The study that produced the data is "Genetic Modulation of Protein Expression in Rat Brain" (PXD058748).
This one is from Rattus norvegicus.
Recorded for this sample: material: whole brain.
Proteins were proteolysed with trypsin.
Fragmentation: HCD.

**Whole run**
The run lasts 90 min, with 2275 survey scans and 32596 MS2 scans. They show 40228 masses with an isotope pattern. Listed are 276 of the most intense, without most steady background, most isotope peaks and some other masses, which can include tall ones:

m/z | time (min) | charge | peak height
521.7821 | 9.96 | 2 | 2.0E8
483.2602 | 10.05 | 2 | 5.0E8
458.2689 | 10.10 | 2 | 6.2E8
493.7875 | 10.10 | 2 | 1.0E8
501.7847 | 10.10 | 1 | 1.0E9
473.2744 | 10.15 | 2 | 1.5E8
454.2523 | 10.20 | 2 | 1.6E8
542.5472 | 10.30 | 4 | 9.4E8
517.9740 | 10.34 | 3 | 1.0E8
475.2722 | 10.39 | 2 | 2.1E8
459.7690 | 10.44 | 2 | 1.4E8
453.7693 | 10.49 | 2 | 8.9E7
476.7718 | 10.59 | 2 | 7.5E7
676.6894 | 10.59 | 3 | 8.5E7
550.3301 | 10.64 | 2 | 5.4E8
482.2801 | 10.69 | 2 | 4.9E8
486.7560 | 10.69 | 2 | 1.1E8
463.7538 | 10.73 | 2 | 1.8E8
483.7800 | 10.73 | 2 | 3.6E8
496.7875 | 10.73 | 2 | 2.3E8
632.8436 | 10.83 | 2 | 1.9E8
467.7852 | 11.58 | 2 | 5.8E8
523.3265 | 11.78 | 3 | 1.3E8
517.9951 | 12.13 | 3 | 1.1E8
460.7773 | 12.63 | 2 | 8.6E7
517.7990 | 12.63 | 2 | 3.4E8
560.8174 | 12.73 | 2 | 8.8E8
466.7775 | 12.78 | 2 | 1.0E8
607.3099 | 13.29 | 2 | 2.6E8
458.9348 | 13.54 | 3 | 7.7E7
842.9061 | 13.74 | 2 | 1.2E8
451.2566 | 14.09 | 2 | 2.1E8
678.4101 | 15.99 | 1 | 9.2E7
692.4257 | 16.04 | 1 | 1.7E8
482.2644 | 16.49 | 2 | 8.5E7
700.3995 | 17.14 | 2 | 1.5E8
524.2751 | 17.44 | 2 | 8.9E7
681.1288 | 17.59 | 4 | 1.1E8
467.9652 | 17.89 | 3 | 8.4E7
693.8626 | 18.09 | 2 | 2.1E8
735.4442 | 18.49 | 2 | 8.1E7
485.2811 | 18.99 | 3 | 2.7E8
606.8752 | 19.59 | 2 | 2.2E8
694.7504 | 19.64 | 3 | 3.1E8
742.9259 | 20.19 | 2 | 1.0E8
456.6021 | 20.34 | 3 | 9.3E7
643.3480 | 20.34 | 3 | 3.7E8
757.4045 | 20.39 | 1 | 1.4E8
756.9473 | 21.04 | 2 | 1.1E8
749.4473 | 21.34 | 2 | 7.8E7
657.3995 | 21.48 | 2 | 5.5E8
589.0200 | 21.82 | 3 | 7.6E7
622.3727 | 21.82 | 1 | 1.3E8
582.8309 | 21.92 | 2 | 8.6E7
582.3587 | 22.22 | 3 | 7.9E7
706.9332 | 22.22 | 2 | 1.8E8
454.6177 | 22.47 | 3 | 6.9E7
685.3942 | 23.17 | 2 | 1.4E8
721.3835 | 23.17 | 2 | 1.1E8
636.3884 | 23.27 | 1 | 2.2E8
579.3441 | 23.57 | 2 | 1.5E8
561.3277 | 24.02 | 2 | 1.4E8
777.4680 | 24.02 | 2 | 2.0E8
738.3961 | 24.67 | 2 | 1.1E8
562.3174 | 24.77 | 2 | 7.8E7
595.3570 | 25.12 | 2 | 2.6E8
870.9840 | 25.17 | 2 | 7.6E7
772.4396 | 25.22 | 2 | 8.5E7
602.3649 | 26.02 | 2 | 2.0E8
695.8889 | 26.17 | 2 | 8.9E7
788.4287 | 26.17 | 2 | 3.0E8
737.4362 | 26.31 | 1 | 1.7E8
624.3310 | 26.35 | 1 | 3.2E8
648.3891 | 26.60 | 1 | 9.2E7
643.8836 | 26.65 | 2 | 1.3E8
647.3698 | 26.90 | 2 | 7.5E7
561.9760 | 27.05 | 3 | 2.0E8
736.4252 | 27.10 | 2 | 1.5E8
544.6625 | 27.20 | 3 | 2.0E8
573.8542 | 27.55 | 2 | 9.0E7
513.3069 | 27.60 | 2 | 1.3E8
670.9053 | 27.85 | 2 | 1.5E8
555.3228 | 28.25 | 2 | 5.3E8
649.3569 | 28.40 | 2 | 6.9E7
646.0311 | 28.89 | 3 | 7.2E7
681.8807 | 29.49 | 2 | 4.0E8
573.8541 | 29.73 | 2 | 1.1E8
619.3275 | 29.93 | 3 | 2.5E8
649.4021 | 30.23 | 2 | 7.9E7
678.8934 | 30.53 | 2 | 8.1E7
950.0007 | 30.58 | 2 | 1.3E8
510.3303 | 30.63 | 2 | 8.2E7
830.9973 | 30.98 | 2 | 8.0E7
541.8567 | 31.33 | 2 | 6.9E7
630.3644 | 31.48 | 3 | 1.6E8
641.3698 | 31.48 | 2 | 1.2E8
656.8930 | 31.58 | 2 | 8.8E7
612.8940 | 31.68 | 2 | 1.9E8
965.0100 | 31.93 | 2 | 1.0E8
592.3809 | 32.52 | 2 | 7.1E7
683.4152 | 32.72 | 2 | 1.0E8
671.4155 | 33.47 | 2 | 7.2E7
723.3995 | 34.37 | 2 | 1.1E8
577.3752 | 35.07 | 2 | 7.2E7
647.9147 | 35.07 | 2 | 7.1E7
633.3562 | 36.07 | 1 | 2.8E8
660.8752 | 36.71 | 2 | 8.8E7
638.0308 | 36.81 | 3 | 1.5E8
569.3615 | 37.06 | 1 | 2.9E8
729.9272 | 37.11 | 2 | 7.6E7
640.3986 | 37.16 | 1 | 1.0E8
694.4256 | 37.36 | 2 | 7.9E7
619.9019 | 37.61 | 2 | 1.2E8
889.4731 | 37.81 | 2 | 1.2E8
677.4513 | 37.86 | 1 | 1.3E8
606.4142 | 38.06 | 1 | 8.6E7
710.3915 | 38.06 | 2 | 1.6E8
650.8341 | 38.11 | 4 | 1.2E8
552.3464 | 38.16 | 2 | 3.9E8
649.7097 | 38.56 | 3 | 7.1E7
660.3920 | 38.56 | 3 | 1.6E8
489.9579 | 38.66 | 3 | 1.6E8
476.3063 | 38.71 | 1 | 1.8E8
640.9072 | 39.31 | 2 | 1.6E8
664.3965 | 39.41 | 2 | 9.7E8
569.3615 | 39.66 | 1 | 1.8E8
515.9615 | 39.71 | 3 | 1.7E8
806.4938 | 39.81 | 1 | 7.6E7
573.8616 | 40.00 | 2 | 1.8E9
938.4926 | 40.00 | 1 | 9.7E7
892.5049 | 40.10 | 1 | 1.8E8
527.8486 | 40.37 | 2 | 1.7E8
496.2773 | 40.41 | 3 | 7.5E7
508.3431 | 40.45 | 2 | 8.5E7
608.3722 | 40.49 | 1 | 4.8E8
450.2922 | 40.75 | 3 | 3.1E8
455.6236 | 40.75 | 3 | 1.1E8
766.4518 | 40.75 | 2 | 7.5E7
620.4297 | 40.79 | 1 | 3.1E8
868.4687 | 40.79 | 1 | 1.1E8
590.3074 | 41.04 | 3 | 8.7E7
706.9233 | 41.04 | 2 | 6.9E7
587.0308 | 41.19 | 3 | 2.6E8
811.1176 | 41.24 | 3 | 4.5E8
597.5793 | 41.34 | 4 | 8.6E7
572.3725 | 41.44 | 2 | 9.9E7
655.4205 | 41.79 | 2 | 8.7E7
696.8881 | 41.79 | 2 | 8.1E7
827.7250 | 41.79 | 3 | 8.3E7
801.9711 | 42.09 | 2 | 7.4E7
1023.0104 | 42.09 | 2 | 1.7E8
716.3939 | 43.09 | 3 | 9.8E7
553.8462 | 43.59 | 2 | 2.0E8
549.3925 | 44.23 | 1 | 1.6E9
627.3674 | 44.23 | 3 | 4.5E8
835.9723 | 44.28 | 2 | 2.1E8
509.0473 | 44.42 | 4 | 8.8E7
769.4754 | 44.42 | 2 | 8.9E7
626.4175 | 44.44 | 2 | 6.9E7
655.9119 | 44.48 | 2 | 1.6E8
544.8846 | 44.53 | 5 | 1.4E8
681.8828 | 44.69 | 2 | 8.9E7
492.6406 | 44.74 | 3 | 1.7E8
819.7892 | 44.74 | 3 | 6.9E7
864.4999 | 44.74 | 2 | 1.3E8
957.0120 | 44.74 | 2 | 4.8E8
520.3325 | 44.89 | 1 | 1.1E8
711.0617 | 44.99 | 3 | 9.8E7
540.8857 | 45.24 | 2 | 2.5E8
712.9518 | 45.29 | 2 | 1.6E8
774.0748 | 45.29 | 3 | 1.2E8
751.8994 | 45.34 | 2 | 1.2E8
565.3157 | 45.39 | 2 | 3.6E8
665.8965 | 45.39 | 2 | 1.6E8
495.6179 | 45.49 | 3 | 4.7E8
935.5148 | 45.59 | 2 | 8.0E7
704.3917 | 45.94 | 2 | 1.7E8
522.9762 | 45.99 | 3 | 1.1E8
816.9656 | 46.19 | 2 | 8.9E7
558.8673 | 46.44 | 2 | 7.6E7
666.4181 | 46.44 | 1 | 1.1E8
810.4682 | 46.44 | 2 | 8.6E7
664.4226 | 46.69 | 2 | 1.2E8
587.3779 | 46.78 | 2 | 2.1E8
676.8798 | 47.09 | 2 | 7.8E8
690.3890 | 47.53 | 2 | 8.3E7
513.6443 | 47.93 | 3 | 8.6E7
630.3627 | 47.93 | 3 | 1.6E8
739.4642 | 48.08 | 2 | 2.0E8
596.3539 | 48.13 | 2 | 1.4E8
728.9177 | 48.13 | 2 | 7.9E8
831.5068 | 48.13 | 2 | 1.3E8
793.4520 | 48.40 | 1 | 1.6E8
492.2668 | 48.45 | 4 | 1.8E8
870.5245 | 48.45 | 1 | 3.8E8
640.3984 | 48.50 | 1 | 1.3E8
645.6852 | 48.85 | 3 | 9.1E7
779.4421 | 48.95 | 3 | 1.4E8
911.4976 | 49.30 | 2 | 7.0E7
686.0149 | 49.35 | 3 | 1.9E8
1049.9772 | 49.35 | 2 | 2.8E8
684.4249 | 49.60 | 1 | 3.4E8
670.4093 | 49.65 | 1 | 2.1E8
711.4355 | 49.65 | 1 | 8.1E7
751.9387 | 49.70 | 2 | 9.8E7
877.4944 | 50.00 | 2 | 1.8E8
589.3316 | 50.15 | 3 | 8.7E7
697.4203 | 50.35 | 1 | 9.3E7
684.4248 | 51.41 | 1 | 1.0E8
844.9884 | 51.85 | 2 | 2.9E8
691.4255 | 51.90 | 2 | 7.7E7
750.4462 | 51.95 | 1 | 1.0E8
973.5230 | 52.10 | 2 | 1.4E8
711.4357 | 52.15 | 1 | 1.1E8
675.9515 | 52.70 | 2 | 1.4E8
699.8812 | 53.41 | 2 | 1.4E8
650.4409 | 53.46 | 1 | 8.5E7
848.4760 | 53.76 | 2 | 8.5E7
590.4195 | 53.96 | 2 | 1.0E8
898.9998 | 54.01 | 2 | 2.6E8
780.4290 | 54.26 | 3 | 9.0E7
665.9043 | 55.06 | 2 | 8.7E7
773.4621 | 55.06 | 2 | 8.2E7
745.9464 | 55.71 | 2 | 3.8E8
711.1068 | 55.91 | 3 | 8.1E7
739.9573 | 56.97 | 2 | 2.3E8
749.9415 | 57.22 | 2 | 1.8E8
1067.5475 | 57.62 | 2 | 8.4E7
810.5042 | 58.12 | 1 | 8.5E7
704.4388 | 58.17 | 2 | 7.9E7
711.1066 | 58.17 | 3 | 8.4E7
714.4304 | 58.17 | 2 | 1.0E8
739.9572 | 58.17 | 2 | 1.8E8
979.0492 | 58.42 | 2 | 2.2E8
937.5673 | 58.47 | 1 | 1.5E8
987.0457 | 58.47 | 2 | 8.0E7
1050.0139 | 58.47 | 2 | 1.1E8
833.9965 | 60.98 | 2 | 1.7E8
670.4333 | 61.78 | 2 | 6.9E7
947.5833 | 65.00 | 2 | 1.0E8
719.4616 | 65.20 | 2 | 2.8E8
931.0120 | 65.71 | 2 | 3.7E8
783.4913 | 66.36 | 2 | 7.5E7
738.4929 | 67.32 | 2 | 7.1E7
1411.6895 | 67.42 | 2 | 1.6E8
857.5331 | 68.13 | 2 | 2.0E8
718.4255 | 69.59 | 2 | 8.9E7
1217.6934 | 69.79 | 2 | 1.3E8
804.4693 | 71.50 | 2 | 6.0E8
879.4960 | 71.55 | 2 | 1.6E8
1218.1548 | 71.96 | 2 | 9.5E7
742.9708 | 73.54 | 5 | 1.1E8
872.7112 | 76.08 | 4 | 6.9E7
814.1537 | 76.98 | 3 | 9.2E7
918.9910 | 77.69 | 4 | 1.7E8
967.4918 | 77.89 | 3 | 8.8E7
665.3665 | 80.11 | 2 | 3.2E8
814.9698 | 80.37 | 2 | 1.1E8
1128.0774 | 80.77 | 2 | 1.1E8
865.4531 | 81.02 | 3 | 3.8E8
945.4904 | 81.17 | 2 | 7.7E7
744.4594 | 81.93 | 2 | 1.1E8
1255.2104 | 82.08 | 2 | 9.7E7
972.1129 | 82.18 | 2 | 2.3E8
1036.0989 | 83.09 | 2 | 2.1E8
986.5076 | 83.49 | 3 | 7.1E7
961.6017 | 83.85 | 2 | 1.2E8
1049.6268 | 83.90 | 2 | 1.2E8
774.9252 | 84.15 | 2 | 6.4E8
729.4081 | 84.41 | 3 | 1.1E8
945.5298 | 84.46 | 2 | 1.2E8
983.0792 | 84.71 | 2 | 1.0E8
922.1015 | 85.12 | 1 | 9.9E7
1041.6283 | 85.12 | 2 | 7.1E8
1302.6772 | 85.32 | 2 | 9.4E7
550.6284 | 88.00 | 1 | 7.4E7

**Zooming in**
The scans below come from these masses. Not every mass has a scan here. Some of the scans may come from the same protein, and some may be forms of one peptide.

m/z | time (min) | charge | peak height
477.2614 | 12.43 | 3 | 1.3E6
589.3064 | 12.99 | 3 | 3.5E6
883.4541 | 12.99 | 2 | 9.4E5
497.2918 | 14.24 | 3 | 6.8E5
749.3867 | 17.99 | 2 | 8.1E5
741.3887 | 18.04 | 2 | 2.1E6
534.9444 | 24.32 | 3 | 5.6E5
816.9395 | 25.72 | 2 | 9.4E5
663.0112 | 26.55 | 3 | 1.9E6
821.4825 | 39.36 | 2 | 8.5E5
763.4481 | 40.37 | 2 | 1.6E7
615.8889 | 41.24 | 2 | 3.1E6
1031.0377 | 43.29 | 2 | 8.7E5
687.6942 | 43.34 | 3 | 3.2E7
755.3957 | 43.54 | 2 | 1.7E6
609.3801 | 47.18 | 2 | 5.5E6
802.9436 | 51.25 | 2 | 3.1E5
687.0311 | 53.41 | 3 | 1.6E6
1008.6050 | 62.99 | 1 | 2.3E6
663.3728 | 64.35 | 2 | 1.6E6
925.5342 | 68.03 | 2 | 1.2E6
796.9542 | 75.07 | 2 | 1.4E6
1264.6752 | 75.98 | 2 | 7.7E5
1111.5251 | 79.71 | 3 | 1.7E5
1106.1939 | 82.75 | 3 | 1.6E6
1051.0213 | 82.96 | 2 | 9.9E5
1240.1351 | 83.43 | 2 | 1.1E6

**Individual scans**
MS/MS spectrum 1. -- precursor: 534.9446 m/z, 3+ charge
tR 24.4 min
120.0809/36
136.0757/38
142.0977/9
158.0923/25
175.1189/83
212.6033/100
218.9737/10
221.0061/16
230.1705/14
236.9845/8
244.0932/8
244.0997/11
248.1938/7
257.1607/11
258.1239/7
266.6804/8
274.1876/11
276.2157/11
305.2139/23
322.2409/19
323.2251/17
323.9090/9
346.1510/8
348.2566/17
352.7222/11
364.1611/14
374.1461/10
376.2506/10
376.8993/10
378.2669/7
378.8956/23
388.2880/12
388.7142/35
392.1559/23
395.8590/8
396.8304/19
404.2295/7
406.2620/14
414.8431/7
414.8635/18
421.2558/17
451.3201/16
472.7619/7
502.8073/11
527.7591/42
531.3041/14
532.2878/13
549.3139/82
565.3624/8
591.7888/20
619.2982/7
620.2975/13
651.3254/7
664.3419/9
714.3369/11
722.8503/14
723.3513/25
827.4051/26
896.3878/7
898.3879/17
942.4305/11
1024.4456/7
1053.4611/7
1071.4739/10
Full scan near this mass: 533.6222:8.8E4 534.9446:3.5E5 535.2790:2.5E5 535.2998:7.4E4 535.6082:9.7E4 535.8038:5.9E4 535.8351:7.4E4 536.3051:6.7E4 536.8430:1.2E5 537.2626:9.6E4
Shortlist:
  [+304.2071]-AREDYDQFVR - 0.99
Protein: Prickle planar cell polarity protein 2 (Prickle2, A0ABK0LLG8)
Matched peaks:
175.12 y1+
549.31 y4+
527.76 b6++
136.08 Y immonium
120.08 F immonium
388.71 b4++
827.41 y6+
158.09 y1-NH3+
305.21 whole tag
591.79 b7++
421.26 y3+
348.26 a1+
531.30 y4-H2O+
532.29 y4-NH3+
274.19 y2+
257.16 y2-NH3+
942.43 y7+
376.25 b1+
1071.47 y8+
664.34 y5+
266.68 b2++
244.09 int. DQ
404.23 y3-NH3+
1053.46 y8-H2O+

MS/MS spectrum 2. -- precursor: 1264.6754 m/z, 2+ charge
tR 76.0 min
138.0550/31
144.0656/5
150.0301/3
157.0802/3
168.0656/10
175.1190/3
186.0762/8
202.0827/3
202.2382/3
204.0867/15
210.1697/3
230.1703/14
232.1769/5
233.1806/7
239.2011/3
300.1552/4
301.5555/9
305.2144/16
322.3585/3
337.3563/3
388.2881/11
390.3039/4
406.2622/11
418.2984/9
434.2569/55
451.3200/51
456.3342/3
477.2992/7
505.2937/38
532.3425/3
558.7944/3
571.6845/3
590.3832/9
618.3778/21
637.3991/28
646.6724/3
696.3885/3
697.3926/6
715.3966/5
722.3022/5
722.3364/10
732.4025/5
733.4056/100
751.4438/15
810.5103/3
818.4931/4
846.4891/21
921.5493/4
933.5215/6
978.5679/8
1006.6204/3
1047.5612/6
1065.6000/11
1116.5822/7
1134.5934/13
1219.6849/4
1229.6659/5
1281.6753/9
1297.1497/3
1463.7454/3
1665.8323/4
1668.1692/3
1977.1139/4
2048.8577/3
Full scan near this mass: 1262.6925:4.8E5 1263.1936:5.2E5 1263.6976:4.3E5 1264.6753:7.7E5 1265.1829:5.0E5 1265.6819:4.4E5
Shortlist:
  [+304.2071]-EALDISNSISESGGLNWK[+304.2071] - 0.99
Protein: Sodium-dependent neutral amino acid transporter SLC6A17 (Slc6a17, P31662)
Matched peaks:
733.41 b4+
434.26 b1+
451.32 y1+
505.29 b2+
637.40 y2+
618.38 b3+
846.49 b5+
305.21 whole tag
751.44 y3+
1134.59 b8+
406.26 a1+
1065.60 y7+
590.38 a3+
1281.68 y9+
978.57 y6+
477.30 a2+
1116.58 b8-H2O+
933.52 b6+
1047.56 b7+
1229.67 b9-H2O+
715.40 b4-H2O+
921.55 y5+
818.49 a5+
1665.83 y13-NH3+
300.16 int. ALD
1463.75 b11+
202.08 int. SN

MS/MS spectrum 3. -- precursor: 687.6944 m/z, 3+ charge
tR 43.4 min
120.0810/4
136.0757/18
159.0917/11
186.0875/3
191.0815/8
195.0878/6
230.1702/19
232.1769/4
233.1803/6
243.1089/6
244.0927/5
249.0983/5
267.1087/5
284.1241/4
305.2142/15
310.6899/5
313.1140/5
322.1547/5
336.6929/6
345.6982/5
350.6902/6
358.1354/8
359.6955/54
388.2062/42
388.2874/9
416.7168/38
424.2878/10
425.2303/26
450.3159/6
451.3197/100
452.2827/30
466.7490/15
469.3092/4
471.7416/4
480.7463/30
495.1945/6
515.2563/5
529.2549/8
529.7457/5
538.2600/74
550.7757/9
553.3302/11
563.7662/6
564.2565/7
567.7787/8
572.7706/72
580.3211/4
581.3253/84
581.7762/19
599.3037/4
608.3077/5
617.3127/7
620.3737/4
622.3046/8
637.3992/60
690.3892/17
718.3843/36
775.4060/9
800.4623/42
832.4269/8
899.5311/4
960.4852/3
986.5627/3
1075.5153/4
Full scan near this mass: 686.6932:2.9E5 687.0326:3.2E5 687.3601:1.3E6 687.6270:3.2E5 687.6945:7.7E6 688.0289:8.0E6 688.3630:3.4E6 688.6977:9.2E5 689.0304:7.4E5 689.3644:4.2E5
Shortlist:
  [+304.2071]-FEHGGQDSVYWK[+304.2071] - 0.99
Protein: F-box protein 2 (Fbxo2, A0A8I6A9Y7)
Matched peaks:
451.32 y1+
581.33 b2+
538.26 b7++
572.77 b8-H2O++
637.40 y2+
359.70 b3++
800.46 y3+
388.21 b4++
416.72 b5++
718.38 b3+
480.75 b6++
452.28 b1+
581.78 b8++
136.08 Y immonium
690.39 a3+
305.21 whole tag
553.33 a2+
159.09 W immonium
424.29 a1+
775.41 b4+
358.14 int. GGQD
832.43 b5+
622.30 b9-H2O++
529.25 b7-H2O++
243.11 int. GGQ
195.09 int. HG
350.69 b3-H2O++
244.09 int. QD
529.75 b7-NH3++
310.69 y2-NH3++
267.11 int. EH
249.10 int. EH-H2O
899.53 y4+
620.37 y2-NH3+
471.74 b6-H2O++
1075.52 b7+
120.08 F immonium
186.09 int. GQ
960.49 b6+
986.56 y5+

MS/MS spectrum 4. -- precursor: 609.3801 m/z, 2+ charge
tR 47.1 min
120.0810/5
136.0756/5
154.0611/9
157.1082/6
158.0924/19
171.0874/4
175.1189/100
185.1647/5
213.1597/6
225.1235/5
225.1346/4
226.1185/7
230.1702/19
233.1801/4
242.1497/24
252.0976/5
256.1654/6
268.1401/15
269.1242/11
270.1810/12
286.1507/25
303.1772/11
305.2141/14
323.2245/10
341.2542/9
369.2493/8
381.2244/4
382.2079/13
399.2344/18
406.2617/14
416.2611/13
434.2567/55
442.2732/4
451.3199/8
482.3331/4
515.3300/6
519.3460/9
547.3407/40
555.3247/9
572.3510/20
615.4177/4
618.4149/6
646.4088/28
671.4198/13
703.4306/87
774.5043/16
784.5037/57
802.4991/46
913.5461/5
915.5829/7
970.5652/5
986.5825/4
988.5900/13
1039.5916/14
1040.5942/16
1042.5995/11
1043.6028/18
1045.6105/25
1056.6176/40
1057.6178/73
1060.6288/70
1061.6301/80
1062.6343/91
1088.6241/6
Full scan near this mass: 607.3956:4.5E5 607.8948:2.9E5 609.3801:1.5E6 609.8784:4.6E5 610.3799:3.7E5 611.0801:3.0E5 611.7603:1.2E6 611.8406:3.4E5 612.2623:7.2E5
Shortlist:
  [+304.2071]-ELVGVLQR - 0.99
Protein: Phospholysine phosphohistidine inorganic pyrophosphate phosphatase (Lhpp, Q5I0D5)
Matched peaks:
175.12 y1+
703.43 b4+
784.50 y7+
434.26 b1+
802.50 b5+
547.34 b2+
646.41 b3+
286.15 y2-NH3+
242.15 int. LQ
572.35 y5+
158.09 y1-NH3+
399.23 y3-NH3+
774.50 a5+
305.21 whole tag
406.26 a1+
671.42 y6+
416.26 y3+
270.18 int. LVG
303.18 y2+
519.35 a2+
555.32 y5-NH3+
369.25 int. LVGV
915.58 b6+
515.33 y4+
157.11 y1-H2O+
213.16 int. LV
618.41 a3+
256.17 int. VGV
185.16 int. LV-CO

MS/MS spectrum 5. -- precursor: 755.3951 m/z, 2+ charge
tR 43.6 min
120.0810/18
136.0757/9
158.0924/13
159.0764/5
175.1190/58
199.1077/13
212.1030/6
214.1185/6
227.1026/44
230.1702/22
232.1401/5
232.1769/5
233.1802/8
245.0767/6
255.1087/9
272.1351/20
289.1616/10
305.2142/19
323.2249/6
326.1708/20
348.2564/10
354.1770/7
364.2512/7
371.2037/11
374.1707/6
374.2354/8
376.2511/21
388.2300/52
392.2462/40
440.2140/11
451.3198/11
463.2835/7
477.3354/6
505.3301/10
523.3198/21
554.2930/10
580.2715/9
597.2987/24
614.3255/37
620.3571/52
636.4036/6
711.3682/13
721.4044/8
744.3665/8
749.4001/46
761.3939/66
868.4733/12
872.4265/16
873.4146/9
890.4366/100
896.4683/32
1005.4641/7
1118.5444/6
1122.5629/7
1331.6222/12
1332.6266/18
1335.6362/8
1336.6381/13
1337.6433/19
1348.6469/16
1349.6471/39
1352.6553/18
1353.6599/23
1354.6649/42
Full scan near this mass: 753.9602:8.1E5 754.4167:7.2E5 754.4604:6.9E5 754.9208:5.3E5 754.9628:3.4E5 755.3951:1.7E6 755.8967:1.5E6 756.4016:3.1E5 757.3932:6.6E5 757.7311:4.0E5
Shortlist:
  [+304.2071]-SIDEFPEVNR - 0.99
Protein: GATOR1 complex protein DEPDC5 (Depdc5, A0A8I5YBC5)
Matched peaks:
890.44 y7+
761.39 y6+
175.12 y1+
620.36 b3+
388.23 y3+
749.40 b4+
227.10 int. PE
392.25 b1+
614.33 y5+
896.47 b5+
597.30 y5-NH3+
272.14 y2-NH3+
326.17 int. PEV
305.21 whole tag
120.08 F immonium
872.43 y7-H2O+
158.09 y1-NH3+
199.11 int. PE-CO
868.47 a5+
440.21 int. PEVN
371.20 y3-NH3+
505.33 b2+
289.16 y2+
873.41 y7-NH3+
744.37 y6-NH3+
721.40 a4+
1122.56 b7+
1005.46 y8+
364.25 a1+
374.17 int. EFP
1118.54 y9+
214.12 int. VN
477.34 a2+
245.08 int. DE

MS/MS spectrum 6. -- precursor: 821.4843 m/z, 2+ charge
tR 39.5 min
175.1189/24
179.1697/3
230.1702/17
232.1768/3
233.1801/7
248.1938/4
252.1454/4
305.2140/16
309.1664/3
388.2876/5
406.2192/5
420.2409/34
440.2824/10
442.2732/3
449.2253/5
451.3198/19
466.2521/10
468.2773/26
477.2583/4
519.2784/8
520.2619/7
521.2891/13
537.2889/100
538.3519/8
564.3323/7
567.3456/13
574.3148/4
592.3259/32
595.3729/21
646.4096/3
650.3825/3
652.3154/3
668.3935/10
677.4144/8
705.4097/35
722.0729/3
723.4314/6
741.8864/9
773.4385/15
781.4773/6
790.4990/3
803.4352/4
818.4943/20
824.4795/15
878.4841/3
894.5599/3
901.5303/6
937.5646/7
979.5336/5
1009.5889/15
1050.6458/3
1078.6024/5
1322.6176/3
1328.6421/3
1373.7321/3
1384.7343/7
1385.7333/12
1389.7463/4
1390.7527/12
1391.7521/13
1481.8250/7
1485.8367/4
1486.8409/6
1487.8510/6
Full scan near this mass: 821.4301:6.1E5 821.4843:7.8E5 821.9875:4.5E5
Shortlist:
  [+304.2071]-DTALLTQGSK[+304.2071] - 0.99
Protein: Rho GTPase-activating protein 20 (Arhgap20, Q6REY9)
Matched peaks:
705.41 b4+
420.24 b1+
592.33 b3+
595.37 y3+
818.49 b5+
451.32 y1+
305.21 whole tag
824.48 y5+
521.29 b2+
538.35 y2+
677.41 a4+
937.56 y6+
564.33 a3+
901.53 b6-H2O+
723.43 y4+
574.31 b3-H2O+
790.50 a5+
1050.65 y7+

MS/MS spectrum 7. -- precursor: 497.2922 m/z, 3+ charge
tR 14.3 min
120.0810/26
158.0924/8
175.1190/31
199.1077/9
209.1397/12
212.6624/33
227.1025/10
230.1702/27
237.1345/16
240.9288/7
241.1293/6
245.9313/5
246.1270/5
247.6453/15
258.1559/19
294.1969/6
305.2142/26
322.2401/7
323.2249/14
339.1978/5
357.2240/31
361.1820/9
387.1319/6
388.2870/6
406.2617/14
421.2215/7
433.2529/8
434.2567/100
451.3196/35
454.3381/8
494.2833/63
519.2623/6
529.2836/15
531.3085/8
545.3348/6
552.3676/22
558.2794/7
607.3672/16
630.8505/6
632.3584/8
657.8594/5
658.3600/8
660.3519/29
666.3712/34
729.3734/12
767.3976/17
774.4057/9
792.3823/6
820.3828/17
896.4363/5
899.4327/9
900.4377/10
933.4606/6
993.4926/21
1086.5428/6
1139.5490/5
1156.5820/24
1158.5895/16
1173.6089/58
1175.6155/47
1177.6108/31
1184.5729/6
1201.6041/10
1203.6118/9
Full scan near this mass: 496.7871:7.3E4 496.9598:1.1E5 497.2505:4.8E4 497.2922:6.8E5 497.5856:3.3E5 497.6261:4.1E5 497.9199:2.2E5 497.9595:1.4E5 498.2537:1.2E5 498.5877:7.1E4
Shortlist:
  [+304.2071]-TRDNFTK[+304.2071] - 0.90
Protein: G protein-regulated inducer of neurite outgrowth 1 (Gprin1, A0A8I6AJM0)
Matched peaks:
451.32 y1+
660.35 b3-NH3+
120.08 F immonium
305.21 whole tag
552.37 y2+
406.26 b1+
774.41 b4-NH3+
545.33 b2-NH3+
339.20 b3++
Further peaks fit a co-eluting peptide: [+304.2071]-EPEC[+57.0215]IHVM[+15.9949]R [z=3] - y1+ 175.12, y3+ 421.22, b2+ 531.31, y4+ 558.28, b4+ 820.38, b5+ 933.46

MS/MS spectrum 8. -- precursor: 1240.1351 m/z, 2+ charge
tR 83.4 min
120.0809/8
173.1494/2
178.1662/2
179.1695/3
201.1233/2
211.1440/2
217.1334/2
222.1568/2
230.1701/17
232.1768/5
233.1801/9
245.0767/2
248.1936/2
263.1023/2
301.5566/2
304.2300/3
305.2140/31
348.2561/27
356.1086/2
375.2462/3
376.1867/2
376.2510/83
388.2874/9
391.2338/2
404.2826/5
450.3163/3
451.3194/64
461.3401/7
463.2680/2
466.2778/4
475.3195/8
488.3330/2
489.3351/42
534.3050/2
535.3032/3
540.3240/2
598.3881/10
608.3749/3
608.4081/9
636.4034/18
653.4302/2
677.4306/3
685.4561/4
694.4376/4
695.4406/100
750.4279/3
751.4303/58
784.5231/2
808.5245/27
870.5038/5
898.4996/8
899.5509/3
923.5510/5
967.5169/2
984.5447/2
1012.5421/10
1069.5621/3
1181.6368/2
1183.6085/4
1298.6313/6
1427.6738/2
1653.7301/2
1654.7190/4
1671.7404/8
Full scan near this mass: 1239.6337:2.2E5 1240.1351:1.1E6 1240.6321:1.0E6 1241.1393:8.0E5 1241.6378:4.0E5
Shortlist:
  [+304.2071]-ALFDFNGNDEEDLPFK[+304.2071] - 0.99
Protein: Adapter molecule crk (Crk, Q63768)
Matched peaks:
695.44 y3+
376.25 b1+
451.32 y1+
751.43 b4+
489.34 b2+
305.21 whole tag
808.52 y4+
348.26 a1+
636.40 b3+
598.39 y2+
1012.54 b6+
608.41 a3+
898.50 b5+
1671.74 b12+
120.08 F immonium
461.34 a2+
1298.63 b9+
923.55 y5+
870.50 a5+
1654.72 b12-NH3+
1183.61 b8+
1069.56 b7+
677.43 y3-H2O+
245.08 int. DE
1427.67 b10+
376.19 int. LFD
984.54 a6+
1653.73 b12-H2O+
263.10 int. FD
1181.64 y7+
211.14 int. LP

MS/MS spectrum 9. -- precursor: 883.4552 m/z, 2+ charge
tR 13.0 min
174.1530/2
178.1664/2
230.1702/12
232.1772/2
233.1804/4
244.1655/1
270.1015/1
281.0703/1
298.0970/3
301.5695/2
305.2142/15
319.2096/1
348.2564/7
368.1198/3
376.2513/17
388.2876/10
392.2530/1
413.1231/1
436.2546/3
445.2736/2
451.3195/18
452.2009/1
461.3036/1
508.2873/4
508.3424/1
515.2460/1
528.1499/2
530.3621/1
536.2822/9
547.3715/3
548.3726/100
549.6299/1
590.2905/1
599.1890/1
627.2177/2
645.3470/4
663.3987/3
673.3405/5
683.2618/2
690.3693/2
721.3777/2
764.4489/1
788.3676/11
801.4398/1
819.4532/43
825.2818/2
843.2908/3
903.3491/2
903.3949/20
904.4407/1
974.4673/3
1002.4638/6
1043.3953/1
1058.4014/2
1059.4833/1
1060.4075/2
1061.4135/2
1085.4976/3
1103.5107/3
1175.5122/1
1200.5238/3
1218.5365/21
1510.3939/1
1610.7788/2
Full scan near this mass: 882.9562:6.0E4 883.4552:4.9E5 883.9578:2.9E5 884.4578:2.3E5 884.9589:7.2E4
Shortlist:
  [+304.2071]-AC[+57.0215]HDDVTDPK[+304.2071] - 0.99
Protein: Calcium-activated potassium channel subunit alpha-1 (Kcnma1, Q62976)
Matched peaks:
548.37 y2+
1218.54 b8+
903.39 b5+
451.32 y1+
376.25 b1+
305.21 whole tag
788.37 b4+
536.28 b2+
348.26 a1+
1002.46 b6+
673.34 b3+
645.35 a3+
508.29 a2+
1200.52 b8-H2O+
298.10 int. C[+57.0215]H
1085.50 b7-H2O+
663.40 y3+
368.12 int. HDD
1103.51 b7+
974.47 a6+
528.15 int. C[+57.0215]HDD
413.12 int. C[+57.0215]HD
764.45 y4+
270.10 int. C[+57.0215]H-CO
530.36 y2-H2O+
452.20 b5++

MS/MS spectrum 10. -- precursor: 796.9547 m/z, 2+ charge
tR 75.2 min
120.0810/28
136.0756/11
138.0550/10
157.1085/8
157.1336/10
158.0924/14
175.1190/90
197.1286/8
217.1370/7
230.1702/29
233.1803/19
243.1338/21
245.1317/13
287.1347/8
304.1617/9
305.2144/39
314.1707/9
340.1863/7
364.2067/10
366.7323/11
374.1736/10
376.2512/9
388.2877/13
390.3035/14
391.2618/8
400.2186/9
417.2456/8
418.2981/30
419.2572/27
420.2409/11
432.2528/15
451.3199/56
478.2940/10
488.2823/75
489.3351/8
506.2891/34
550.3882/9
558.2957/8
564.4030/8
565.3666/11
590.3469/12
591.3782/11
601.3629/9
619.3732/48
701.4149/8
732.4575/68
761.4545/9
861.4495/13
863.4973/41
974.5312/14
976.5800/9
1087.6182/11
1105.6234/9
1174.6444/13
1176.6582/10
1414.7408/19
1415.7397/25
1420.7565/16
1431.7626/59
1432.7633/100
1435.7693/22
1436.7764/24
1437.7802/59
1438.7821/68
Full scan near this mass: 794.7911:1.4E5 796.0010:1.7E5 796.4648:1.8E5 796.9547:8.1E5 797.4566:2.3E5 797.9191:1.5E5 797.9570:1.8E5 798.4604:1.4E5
Shortlist:
  [+304.2071]-ERVSSLEAELR - 0.45
  none of these - 0.55
Protein: Golgin subfamily A member 4 (Golga4, Q5U4E6), if the peptide is right
Matched peaks:
175.12 y1+
488.28 y4+
863.50 b5+
305.21 whole tag
432.25 b5++
158.09 y1-NH3+
590.35 b2+
1087.62 b7-H2O+
1176.66 b8+
314.17 int. LEA
1105.62 b7+
976.58 b6+
400.22 y3-NH3+
417.25 y3+
157.11 y1-H2O+

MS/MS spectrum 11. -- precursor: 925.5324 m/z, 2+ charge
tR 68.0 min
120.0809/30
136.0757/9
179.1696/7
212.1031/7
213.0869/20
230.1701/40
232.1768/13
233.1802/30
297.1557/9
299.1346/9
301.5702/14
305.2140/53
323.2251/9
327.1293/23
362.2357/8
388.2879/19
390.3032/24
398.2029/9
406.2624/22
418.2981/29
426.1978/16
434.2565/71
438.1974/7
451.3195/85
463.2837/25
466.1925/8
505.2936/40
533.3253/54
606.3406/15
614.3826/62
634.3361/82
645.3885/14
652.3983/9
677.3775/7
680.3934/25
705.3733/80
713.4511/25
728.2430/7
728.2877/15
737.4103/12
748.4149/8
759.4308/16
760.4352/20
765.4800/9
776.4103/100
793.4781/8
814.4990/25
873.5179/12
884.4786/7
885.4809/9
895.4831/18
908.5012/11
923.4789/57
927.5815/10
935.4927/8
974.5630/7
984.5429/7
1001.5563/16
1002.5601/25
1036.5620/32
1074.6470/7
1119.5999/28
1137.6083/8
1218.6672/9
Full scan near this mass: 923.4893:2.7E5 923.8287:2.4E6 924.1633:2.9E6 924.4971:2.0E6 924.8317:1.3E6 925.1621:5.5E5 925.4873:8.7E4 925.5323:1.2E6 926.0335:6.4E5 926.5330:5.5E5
Shortlist:
  [+304.2071]-EAEAAFLTVYK[+304.2071] - 0.99
Protein: Homeobox protein cut-like 1 (Cux1, P53565)
Matched peaks:
776.41 b5+
451.32 y1+
634.34 b3+
705.37 b4+
434.26 b1+
614.38 y2+
923.48 b6+
305.21 whole tag
505.29 b2+
1036.56 b7+
120.08 F immonium
1119.60 b8-H2O+
713.45 y3+
814.50 y4+
406.26 a1+
895.48 a6+
606.34 a3+
927.58 y5+
1218.67 b9-H2O+
136.08 Y immonium
1137.61 b8+
748.41 a5+
677.38 a4+
1074.65 y6+

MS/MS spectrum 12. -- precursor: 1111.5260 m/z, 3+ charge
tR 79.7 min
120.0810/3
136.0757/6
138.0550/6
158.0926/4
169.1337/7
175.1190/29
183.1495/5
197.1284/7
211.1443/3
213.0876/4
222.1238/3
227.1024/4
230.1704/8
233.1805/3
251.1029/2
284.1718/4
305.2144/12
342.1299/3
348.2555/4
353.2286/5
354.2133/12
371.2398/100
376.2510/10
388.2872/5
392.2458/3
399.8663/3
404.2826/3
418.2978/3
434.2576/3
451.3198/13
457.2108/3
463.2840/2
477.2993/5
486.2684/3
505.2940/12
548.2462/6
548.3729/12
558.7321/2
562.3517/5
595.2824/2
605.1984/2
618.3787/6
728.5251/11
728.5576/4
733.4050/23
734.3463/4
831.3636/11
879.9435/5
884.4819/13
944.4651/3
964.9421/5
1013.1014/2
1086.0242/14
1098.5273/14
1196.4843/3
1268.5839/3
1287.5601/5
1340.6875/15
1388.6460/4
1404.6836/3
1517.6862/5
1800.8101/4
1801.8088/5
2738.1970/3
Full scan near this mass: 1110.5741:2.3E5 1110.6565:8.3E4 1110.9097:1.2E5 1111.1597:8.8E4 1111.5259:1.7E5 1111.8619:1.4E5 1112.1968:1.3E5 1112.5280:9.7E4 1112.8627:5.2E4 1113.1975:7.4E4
Shortlist:
  [+304.2071]-AEIDYSDAPDEFRDPLMDTLM[+15.9949]TDPVR - 0.80
  [+304.2071]-AEIDYSDAPDEFRDPLM[+15.9949]DTLMTDPVR - 0.10
Protein: Ubiquitin conjugation factor E4 (Ube4b, A0A8I6GAW9)
Matched peaks (top candidate):
371.24 y3+
175.12 y1+
733.41 b4+
1340.69 y12-CH4SO+
1098.53 b7+
884.48 y8-CH4SO+
354.21 y3-NH3+
505.29 b2+
305.21 whole tag
376.25 b1+
197.13 int. PV
169.13 int. PV-CO
548.25 int. DEFR
136.08 Y immonium
618.38 b3+
183.15 int. PL-CO
477.30 a2+
353.23 y3-H2O+
964.94 b14++
348.26 a1+
158.09 y1-NH3+
213.09 int. PD
734.35 y6+
211.14 int. PL
457.21 int. DPLM
342.13 int. PDE
120.08 F immonium
486.27 y4+
1404.68 y12+
251.10 int. YS

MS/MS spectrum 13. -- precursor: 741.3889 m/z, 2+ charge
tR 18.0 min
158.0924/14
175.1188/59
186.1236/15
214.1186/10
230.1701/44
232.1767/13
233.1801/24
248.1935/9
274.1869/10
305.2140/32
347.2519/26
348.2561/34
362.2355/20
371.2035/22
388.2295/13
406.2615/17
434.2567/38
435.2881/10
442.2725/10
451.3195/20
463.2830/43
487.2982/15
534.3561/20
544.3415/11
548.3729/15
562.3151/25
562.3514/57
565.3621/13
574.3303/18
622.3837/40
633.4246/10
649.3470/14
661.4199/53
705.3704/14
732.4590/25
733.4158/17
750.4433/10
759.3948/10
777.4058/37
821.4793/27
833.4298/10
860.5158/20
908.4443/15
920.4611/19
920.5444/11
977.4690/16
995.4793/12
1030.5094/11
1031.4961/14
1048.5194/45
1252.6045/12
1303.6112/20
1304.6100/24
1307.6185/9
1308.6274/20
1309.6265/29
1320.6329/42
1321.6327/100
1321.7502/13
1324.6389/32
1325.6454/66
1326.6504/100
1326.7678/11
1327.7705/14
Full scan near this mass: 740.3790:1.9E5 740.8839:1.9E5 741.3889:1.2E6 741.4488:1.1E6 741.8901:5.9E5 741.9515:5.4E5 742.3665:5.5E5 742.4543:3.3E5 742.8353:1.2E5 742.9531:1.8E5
Shortlist:
  [+304.2071]-EQSQMSVNVR - 0.99
Protein: Threonine--tRNA ligase, mitochondrial (Tars2, Q68FW7)
Matched peaks:
175.12 y1+
1048.52 y9+
434.26 b1+
777.41 b4+
305.21 whole tag
562.32 b2+
371.20 y3-NH3+
920.46 y8+
574.33 y5+
406.26 a1+
977.47 b6-H2O+
908.44 b5+
487.30 y4+
705.37 y6+
649.35 b3+
158.09 y1-NH3+
1031.50 y9-NH3+
388.23 y3+
995.48 b6+
1030.51 y9-H2O+
274.19 y2+
833.43 y7+
759.39 b4-H2O+

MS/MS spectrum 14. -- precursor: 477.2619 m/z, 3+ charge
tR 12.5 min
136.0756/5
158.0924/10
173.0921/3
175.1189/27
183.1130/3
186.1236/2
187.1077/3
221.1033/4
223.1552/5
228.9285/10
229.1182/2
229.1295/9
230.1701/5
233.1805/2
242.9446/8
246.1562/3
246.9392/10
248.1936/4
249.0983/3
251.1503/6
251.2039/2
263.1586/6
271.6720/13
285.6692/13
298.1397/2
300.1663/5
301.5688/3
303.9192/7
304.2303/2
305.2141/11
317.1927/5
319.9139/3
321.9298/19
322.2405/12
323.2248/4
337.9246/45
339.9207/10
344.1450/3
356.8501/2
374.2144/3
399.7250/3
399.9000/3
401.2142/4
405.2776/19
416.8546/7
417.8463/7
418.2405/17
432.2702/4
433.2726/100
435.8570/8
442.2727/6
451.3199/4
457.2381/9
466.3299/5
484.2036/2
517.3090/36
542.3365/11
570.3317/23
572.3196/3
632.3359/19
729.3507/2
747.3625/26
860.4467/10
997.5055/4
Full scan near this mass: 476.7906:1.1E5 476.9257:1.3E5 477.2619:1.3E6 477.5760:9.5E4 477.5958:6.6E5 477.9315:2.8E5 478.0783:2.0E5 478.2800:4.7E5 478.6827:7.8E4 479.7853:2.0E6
Shortlist:
  [+304.2071]-QHLDDVTAAR - 0.99
Protein: DNA-directed RNA polymerase II subunit GRINL1A (Polr2m, Q91XQ4)
Matched peaks:
433.27 b1+
517.31 y5+
175.12 y1+
747.36 y7+
570.33 b2+
632.34 y6+
405.28 a1+
418.24 y4+
285.67 b2++
542.34 a2+
305.21 whole tag
860.45 y8+
158.09 y1-NH3+
457.24 b5++
229.13 y2-NH3+
251.15 int. HL
317.19 y3+
300.17 y3-NH3+
223.16 int. HL-CO
997.51 y9+
401.21 y4-NH3+
246.16 y2+
399.73 b4++
344.15 int. LDD
173.09 int. TA
229.12 int. LD
729.35 y7-H2O+

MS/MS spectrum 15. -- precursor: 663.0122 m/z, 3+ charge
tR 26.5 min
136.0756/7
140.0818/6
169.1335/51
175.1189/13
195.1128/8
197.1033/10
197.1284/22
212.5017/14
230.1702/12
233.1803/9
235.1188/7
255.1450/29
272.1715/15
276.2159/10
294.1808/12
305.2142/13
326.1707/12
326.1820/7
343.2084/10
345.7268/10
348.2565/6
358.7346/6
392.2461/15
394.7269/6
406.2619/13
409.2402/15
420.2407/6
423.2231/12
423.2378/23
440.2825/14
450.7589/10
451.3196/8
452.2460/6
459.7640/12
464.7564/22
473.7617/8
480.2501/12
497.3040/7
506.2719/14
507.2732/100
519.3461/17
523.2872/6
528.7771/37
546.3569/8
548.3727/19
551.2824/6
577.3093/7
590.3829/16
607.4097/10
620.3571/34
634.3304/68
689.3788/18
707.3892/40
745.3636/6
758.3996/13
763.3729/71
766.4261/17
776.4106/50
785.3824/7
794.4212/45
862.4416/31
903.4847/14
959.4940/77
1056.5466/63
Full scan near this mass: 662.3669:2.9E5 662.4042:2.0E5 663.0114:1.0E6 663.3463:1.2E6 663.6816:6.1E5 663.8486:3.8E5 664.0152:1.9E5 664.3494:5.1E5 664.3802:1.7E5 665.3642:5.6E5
Shortlist:
  [+304.2071]-SDISSHPPVEGAYAPR - 0.99
Protein: Staphylococcal nuclease domain-containing protein 1 (Snd1, Q66X93)
Matched peaks:
507.27 b2+
959.49 y9+
763.37 y7+
634.33 y6+
1056.55 y10+
169.13 int. PV-CO
776.41 b5-H2O+
794.42 b5+
707.39 b4+
528.78 y10++
620.36 b3+
862.44 y8+
255.15 y2-NH3+
197.13 int. PV
689.38 b4-H2O+
766.43 a5+
272.17 y2+
392.25 b1+
506.27 y4+
175.12 y1+
305.21 whole tag
480.25 y9++
294.18 int. PPV
423.22 int. PPVE
326.17 int. PVE
343.21 y3+
195.11 int. PP
326.18 y3-NH3+
577.31 y5+
136.08 Y immonium
235.12 int. HP
745.36 y7-H2O+
551.28 int. PPVEGA

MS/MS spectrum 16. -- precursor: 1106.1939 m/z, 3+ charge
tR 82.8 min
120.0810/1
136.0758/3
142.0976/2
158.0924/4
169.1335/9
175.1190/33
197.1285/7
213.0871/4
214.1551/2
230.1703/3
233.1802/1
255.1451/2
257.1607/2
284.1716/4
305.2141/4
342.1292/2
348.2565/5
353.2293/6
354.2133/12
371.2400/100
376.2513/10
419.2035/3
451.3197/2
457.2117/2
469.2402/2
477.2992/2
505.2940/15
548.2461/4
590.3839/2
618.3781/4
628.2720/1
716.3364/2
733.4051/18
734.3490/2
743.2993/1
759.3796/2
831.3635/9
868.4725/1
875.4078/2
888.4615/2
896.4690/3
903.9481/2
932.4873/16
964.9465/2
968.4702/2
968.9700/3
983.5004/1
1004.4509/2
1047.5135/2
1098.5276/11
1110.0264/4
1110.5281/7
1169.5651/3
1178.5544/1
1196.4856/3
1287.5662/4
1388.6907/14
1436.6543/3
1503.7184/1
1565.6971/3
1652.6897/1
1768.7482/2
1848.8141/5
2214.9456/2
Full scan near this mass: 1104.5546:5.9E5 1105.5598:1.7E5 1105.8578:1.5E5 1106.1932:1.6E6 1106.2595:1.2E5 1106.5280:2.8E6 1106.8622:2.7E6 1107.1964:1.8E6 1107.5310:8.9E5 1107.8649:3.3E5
Shortlist:
  [+304.2071]-AEIDYSDAPDEFRDPLMDTLMTDPVR - 0.99
Protein: Ubiquitin conjugation factor E4 (Ube4b, A0A8I6GAW9)
Matched peaks:
371.24 y3+
175.12 y1+
733.41 b4+
932.49 y8+
505.29 b2+
1388.69 y12+
354.21 y3-NH3+
1098.53 b7+
376.25 b1+
169.13 int. PV-CO
1110.53 y19++ M+1
197.13 int. PV
353.23 y3-H2O+
348.26 a1+
1110.03 y19++
305.21 whole tag
158.09 y1-NH3+
618.38 b3+
213.09 int. PD
548.25 int. DEFR
968.97 y16++ M+1
136.08 Y immonium
419.20 int. FRD
1169.57 b8+
896.47 b5+
257.16 y2-NH3+
342.13 int. PDE
1047.51 y9+
903.95 y15++
477.30 a2+
964.95 b14++
968.47 y16++
457.21 int. DPLM
590.38 a3+
469.24 y4-NH3+
1503.72 y13+
1178.55 y10+
120.08 F immonium
983.50 b6+
868.47 a5+

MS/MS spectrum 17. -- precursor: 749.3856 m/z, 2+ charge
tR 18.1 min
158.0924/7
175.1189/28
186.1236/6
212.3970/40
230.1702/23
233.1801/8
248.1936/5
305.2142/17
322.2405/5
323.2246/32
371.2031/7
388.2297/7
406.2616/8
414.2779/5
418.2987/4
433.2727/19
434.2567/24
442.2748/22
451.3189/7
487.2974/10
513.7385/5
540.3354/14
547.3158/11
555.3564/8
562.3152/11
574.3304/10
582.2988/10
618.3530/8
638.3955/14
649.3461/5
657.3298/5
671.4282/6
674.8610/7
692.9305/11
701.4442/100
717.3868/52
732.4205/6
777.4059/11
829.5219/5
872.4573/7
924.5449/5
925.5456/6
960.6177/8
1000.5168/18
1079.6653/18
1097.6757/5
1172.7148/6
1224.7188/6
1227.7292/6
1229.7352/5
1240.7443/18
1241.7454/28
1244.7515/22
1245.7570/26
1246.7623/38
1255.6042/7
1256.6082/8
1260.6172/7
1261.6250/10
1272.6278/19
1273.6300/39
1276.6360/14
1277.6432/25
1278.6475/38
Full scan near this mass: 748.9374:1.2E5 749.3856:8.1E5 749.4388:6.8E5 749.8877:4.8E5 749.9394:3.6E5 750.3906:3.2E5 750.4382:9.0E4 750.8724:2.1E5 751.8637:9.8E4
Against scan 13, the neutral mass is about 15.99 Da heavier. The peaks in common include that scan's b1+, b2+, b3+, b4+, y1+, y3+, y4+ and y5+.
Shortlist:
  [+304.2071]-EQSQM[+15.9949]SVNVR - 0.90
Protein: Threonine--tRNA ligase, mitochondrial (Tars2, Q68FW7)
Matched peaks:
717.39 precursor-CH4SO++
175.12 y1+
434.26 b1+
1000.52 y9-CH4SO+
305.21 whole tag
777.41 b4+
562.32 b2+
574.33 y5+
487.30 y4+
406.26 a1+
158.09 y1-NH3+
388.23 y3+
872.46 y8-CH4SO+
371.20 y3-NH3+
649.35 b3+

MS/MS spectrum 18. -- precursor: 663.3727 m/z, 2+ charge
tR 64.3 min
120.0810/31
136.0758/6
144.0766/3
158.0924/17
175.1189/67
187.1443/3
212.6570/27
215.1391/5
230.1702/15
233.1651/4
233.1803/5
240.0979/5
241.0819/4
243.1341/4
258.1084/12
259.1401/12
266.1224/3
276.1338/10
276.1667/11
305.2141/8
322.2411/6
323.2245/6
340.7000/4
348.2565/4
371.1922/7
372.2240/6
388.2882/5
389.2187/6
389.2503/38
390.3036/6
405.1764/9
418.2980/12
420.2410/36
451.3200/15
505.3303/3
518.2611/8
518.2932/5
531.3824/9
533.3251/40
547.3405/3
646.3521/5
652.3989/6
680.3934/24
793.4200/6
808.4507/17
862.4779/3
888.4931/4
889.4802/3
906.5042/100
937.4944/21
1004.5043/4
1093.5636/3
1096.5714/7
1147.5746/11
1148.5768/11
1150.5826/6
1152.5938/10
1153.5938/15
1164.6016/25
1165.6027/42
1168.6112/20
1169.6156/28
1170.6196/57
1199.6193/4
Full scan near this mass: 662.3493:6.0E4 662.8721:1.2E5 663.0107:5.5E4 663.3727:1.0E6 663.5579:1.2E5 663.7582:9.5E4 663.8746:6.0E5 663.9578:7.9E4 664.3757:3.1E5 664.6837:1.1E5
Shortlist:
  [+304.2071]-DLFQELTR - 0.99
Protein: G protein-coupled receptor kinase 6 (Grk6, P97711)
Matched peaks:
906.50 y7+
175.12 y1+
533.33 b2+
389.25 y3+
420.24 b1+
120.08 F immonium
680.39 b3+
937.49 b5+
158.09 y1-NH3+
808.45 b4+
258.11 int. QE
259.14 y2-NH3+
276.17 y2+
276.13 int. FQ
405.18 int. FQE
305.21 whole tag
518.26 int. LFQE
371.19 int. QEL
793.42 y6+
389.22 int. LFQ
372.22 y3-NH3+
652.40 a3+
215.14 int. LT
240.10 int. QE-H2O
518.29 y4+
646.35 y5+
243.13 int. EL
888.49 y7-H2O+
889.48 y7-NH3+
187.14 int. LT-CO
505.33 a2+

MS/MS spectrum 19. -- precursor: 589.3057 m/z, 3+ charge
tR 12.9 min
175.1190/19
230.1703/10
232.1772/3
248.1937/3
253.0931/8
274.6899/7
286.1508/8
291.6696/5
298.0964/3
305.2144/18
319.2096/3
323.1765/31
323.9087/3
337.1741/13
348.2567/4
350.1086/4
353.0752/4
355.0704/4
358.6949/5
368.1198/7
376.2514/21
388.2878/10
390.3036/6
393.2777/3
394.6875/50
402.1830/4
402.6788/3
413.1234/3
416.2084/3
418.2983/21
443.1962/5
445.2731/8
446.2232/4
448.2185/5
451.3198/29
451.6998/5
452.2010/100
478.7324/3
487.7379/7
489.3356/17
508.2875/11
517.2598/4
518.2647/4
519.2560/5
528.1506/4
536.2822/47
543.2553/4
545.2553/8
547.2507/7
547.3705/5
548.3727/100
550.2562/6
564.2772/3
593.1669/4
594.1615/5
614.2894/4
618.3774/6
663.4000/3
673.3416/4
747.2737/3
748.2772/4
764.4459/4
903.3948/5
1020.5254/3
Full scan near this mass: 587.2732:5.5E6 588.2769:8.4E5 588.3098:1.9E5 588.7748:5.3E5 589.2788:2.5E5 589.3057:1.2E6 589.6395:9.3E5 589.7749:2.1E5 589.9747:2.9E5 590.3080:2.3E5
Same neutral mass as scan 9, at another charge and at about the same time. Shared peaks include that scan's b2+, b3+, b5+, b5++, y1+, y2+, y3+ and y4+.
Shortlist:
  [+304.2071]-AC[+57.0215]HDDVTDPK[+304.2071] - 0.99
Protein: Calcium-activated potassium channel subunit alpha-1 (Kcnma1, Q62976)
Matched peaks:
548.37 y2+
452.20 b5++
394.69 b4++
536.28 b2+
451.32 y1+
376.25 b1+
305.21 whole tag
337.17 b3++
508.29 a2+
253.09 int. HD
368.12 int. HDD
274.69 y2++
903.39 b5+
443.20 b5-H2O++
764.45 y4+
673.34 b3+
348.26 a1+
543.26 b7-H2O++
528.15 int. C[+57.0215]HDD
298.10 int. C[+57.0215]H
663.40 y3+
413.12 int. C[+57.0215]HD

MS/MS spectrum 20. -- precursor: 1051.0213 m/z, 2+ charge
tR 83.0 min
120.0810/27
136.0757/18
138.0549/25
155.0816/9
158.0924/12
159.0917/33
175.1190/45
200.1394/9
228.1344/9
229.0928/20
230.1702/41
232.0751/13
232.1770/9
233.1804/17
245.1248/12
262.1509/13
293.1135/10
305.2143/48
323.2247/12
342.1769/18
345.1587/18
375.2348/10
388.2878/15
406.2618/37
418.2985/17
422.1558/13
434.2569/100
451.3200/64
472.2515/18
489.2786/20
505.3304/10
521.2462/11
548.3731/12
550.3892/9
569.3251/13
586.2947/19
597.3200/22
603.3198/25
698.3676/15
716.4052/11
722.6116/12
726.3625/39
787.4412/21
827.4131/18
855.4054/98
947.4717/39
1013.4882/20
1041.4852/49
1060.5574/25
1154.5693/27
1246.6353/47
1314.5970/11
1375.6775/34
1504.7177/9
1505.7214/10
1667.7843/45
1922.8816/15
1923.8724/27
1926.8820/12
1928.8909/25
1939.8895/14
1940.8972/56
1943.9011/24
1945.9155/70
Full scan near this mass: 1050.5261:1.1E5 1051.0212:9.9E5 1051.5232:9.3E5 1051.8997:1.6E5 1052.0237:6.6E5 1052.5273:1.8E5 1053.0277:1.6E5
Shortlist:
  [+304.2071]-EYEEWIC[+57.0215]AINNISR - 0.99
Protein: DCC-interacting protein 13-beta (Appl2, B4F779)
Matched peaks:
434.26 b1+
855.41 b4+
1041.49 b5+
305.21 whole tag
1246.64 y10+
175.12 y1+
1667.78 y13+
947.47 y8+
726.36 b3+
406.26 a1+
1375.68 y11+
159.09 W immonium
1154.57 b6+
1060.56 y9+
603.32 y5+
597.32 b2+
787.44 y7+
1013.49 a5+
229.09 int. NN
489.28 y4+
586.29 y5-NH3+
827.41 a4+
472.25 y4-NH3+
345.16 int. IC[+57.0215]A
342.18 int. INN
136.08 Y immonium
698.37 a3+
232.08 int. C[+57.0215]A
422.16 int. YEE
262.15 y2+
569.33 a2+
245.12 y2-NH3+
158.09 y1-NH3+
716.41 y6+
1314.60 b7+
1505.72 y12+ M+1
375.23 y3+
293.11 int. YE
228.13 int. IN
200.14 int. IN-CO
1504.72 y12+

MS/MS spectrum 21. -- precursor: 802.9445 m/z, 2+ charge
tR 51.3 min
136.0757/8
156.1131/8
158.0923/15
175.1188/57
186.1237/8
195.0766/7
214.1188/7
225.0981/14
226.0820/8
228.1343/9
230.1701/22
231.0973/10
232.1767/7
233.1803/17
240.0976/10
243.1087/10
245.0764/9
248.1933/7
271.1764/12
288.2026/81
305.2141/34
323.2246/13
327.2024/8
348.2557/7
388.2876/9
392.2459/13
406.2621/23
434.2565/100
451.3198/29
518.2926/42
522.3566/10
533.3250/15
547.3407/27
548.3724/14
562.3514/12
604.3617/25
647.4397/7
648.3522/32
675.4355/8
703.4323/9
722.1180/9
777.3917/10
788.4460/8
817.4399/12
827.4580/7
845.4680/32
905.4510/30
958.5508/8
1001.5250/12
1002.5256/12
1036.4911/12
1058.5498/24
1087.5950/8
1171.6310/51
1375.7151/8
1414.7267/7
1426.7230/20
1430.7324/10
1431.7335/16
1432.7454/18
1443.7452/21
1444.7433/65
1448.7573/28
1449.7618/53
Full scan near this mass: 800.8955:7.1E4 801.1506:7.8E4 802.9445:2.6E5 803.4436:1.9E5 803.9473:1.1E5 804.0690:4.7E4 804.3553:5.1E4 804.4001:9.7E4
Shortlist:
  [+304.2071]-ELGPSGIETELR - 0.99
Protein: WD repeat domain 36 (Wdr36, F1MA04)
Matched peaks:
434.26 b1+
288.20 y2+
175.12 y1+
1171.63 y11+
518.29 y4+
305.21 whole tag
845.47 b6+
547.34 b2+
604.36 b3+
1058.55 y10+
406.26 a1+
158.09 y1-NH3+
1002.53 y9+ M+1
1001.53 y9+
271.18 y2-NH3+
817.44 y7+
231.10 int. ET
788.45 b5+
1087.60 b8+
958.55 b7+
827.46 b6-H2O+

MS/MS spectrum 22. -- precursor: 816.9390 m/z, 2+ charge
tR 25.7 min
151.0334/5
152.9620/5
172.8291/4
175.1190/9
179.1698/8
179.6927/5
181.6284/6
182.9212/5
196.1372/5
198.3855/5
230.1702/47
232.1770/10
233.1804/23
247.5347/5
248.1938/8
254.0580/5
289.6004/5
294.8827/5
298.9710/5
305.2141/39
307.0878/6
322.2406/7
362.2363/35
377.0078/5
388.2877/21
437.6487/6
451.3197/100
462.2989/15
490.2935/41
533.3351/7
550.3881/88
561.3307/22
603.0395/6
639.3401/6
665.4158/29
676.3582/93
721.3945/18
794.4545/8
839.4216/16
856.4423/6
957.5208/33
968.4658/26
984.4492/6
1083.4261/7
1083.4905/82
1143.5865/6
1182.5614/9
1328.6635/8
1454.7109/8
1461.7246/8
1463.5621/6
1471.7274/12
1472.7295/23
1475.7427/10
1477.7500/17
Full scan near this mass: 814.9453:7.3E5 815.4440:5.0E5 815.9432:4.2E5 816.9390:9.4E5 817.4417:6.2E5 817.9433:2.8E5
Shortlist:
  [+304.2071]-GQADYEDVK[+304.2071] - 0.99
Protein: Homeobox protein cut-like 1 (Cux1, P53565)
Matched peaks:
451.32 y1+
676.36 b4+
550.39 y2+
1083.49 b7+
490.29 b2+
305.21 whole tag
362.24 b1+
957.52 y5+
665.42 y3+
968.47 b6+
561.33 b3+
839.42 b5+
462.30 a2+
1182.56 b8+
794.45 y4+
533.34 a3+
1143.59 y7+

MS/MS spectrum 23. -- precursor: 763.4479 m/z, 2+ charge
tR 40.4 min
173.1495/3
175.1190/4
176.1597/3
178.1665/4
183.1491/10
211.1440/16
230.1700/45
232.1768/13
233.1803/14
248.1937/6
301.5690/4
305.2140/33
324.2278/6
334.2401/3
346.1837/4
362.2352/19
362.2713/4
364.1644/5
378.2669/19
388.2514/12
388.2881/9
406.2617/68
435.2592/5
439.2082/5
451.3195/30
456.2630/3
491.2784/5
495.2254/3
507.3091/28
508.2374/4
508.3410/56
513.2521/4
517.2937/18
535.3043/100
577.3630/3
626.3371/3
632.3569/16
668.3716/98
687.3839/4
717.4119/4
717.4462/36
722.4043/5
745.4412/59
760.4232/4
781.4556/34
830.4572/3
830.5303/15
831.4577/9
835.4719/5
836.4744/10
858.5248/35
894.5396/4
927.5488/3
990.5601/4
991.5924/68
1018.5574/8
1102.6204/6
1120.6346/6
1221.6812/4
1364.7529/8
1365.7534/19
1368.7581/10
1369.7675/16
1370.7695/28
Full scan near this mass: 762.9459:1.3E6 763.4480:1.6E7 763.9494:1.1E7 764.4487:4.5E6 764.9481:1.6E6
Shortlist:
  [+304.2071]-TEPLIC[+57.0215]GK[+304.2071] - 0.99
Protein: G protein-regulated inducer of neurite outgrowth 1 (Gprin1, A0A8I6AJM0)
Matched peaks:
535.30 b2+
668.37 y3+
406.26 b1+
991.59 y6+
745.44 b4+
508.34 y2+
717.45 a4+
858.52 b5+
781.46 y4+
305.21 whole tag
451.32 y1+
507.31 a2+
378.27 a1+
517.29 b2-H2O+
632.36 b3+
211.14 int. PL
830.53 a5+
183.15 int. PL-CO
1018.56 b6+
1102.62 y7-H2O+
1120.63 y7+
324.23 int. PLI
894.54 y5+
990.56 a6+

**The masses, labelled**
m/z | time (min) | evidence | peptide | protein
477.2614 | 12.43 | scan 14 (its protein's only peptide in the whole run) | [+304.2071]-QHLDDVTAAR | Polr2m (rests on one peptide)
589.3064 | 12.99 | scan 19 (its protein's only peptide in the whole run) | [+304.2071]-AC[+57.0215]HDDVTDPK[+304.2071] | Kcnma1 (rests on one peptide)
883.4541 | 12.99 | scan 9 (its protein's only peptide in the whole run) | [+304.2071]-AC[+57.0215]HDDVTDPK[+304.2071] | Kcnma1 (rests on one peptide)
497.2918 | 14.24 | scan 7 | [+304.2071]-TRDNFTK[+304.2071] | Gprin1
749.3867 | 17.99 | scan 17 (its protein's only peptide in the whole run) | [+304.2071]-EQSQM[+15.9949]SVNVR | Tars2 (rests on one peptide)
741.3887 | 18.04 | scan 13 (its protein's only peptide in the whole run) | [+304.2071]-EQSQMSVNVR | Tars2 (rests on one peptide)
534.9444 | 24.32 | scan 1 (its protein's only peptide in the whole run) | [+304.2071]-AREDYDQFVR | Prickle2 (rests on one peptide)
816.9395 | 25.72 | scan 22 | [+304.2071]-GQADYEDVK[+304.2071] | Cux1
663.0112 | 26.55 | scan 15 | [+304.2071]-SDISSHPPVEGAYAPR | Snd1
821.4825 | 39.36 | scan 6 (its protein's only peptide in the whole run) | [+304.2071]-DTALLTQGSK[+304.2071] | Arhgap20 (rests on one peptide)
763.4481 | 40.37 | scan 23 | [+304.2071]-TEPLIC[+57.0215]GK[+304.2071] | Gprin1
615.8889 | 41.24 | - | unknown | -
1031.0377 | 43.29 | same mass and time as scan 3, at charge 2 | [+304.2071]-FEHGGQDSVYWK[+304.2071] | Fbxo2
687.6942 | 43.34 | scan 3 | [+304.2071]-FEHGGQDSVYWK[+304.2071] | Fbxo2
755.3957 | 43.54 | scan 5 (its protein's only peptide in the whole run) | [+304.2071]-SIDEFPEVNR | Depdc5 (rests on one peptide)
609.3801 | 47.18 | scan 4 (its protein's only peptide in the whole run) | [+304.2071]-ELVGVLQR | Lhpp (rests on one peptide)
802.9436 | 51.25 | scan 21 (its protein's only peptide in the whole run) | [+304.2071]-ELGPSGIETELR | Wdr36 (rests on one peptide)
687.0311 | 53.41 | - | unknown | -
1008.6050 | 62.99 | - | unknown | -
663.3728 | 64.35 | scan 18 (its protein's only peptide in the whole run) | [+304.2071]-DLFQELTR | Grk6 (rests on one peptide)
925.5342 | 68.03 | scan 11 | [+304.2071]-EAEAAFLTVYK[+304.2071] | Cux1
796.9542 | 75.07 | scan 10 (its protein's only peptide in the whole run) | [+304.2071]-ERVSSLEAELR (only a guess) | Golga4, if the peptide is right (rests on one peptide)
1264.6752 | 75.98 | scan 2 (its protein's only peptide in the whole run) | [+304.2071]-EALDISNSISESGGLNWK[+304.2071] | Slc6a17 (rests on one peptide)
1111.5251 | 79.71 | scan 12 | [+304.2071]-AEIDYSDAPDEFRDPLMDTLM[+15.9949]TDPVR (site uncertain) | Ube4b
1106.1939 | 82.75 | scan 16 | [+304.2071]-AEIDYSDAPDEFRDPLMDTLMTDPVR | Ube4b
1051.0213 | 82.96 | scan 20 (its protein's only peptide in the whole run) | [+304.2071]-EYEEWIC[+57.0215]AINNISR | Appl2 (rests on one peptide)
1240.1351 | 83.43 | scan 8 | [+304.2071]-ALFDFNGNDEEDLPFK[+304.2071] | Crk

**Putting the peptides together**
- Scans 7 and 23: 2 peptides of G protein-regulated inducer of neurite outgrowth 1 (Gprin1, A0A8I6AJM0). These scans cover residues 132-139 and 689-695 of its 914 residues.
- Scans 11 and 22: 2 peptides of Homeobox protein cut-like 1 (Cux1, P53565). These scans cover residues 84-94 and 356-364 of its 1504 residues.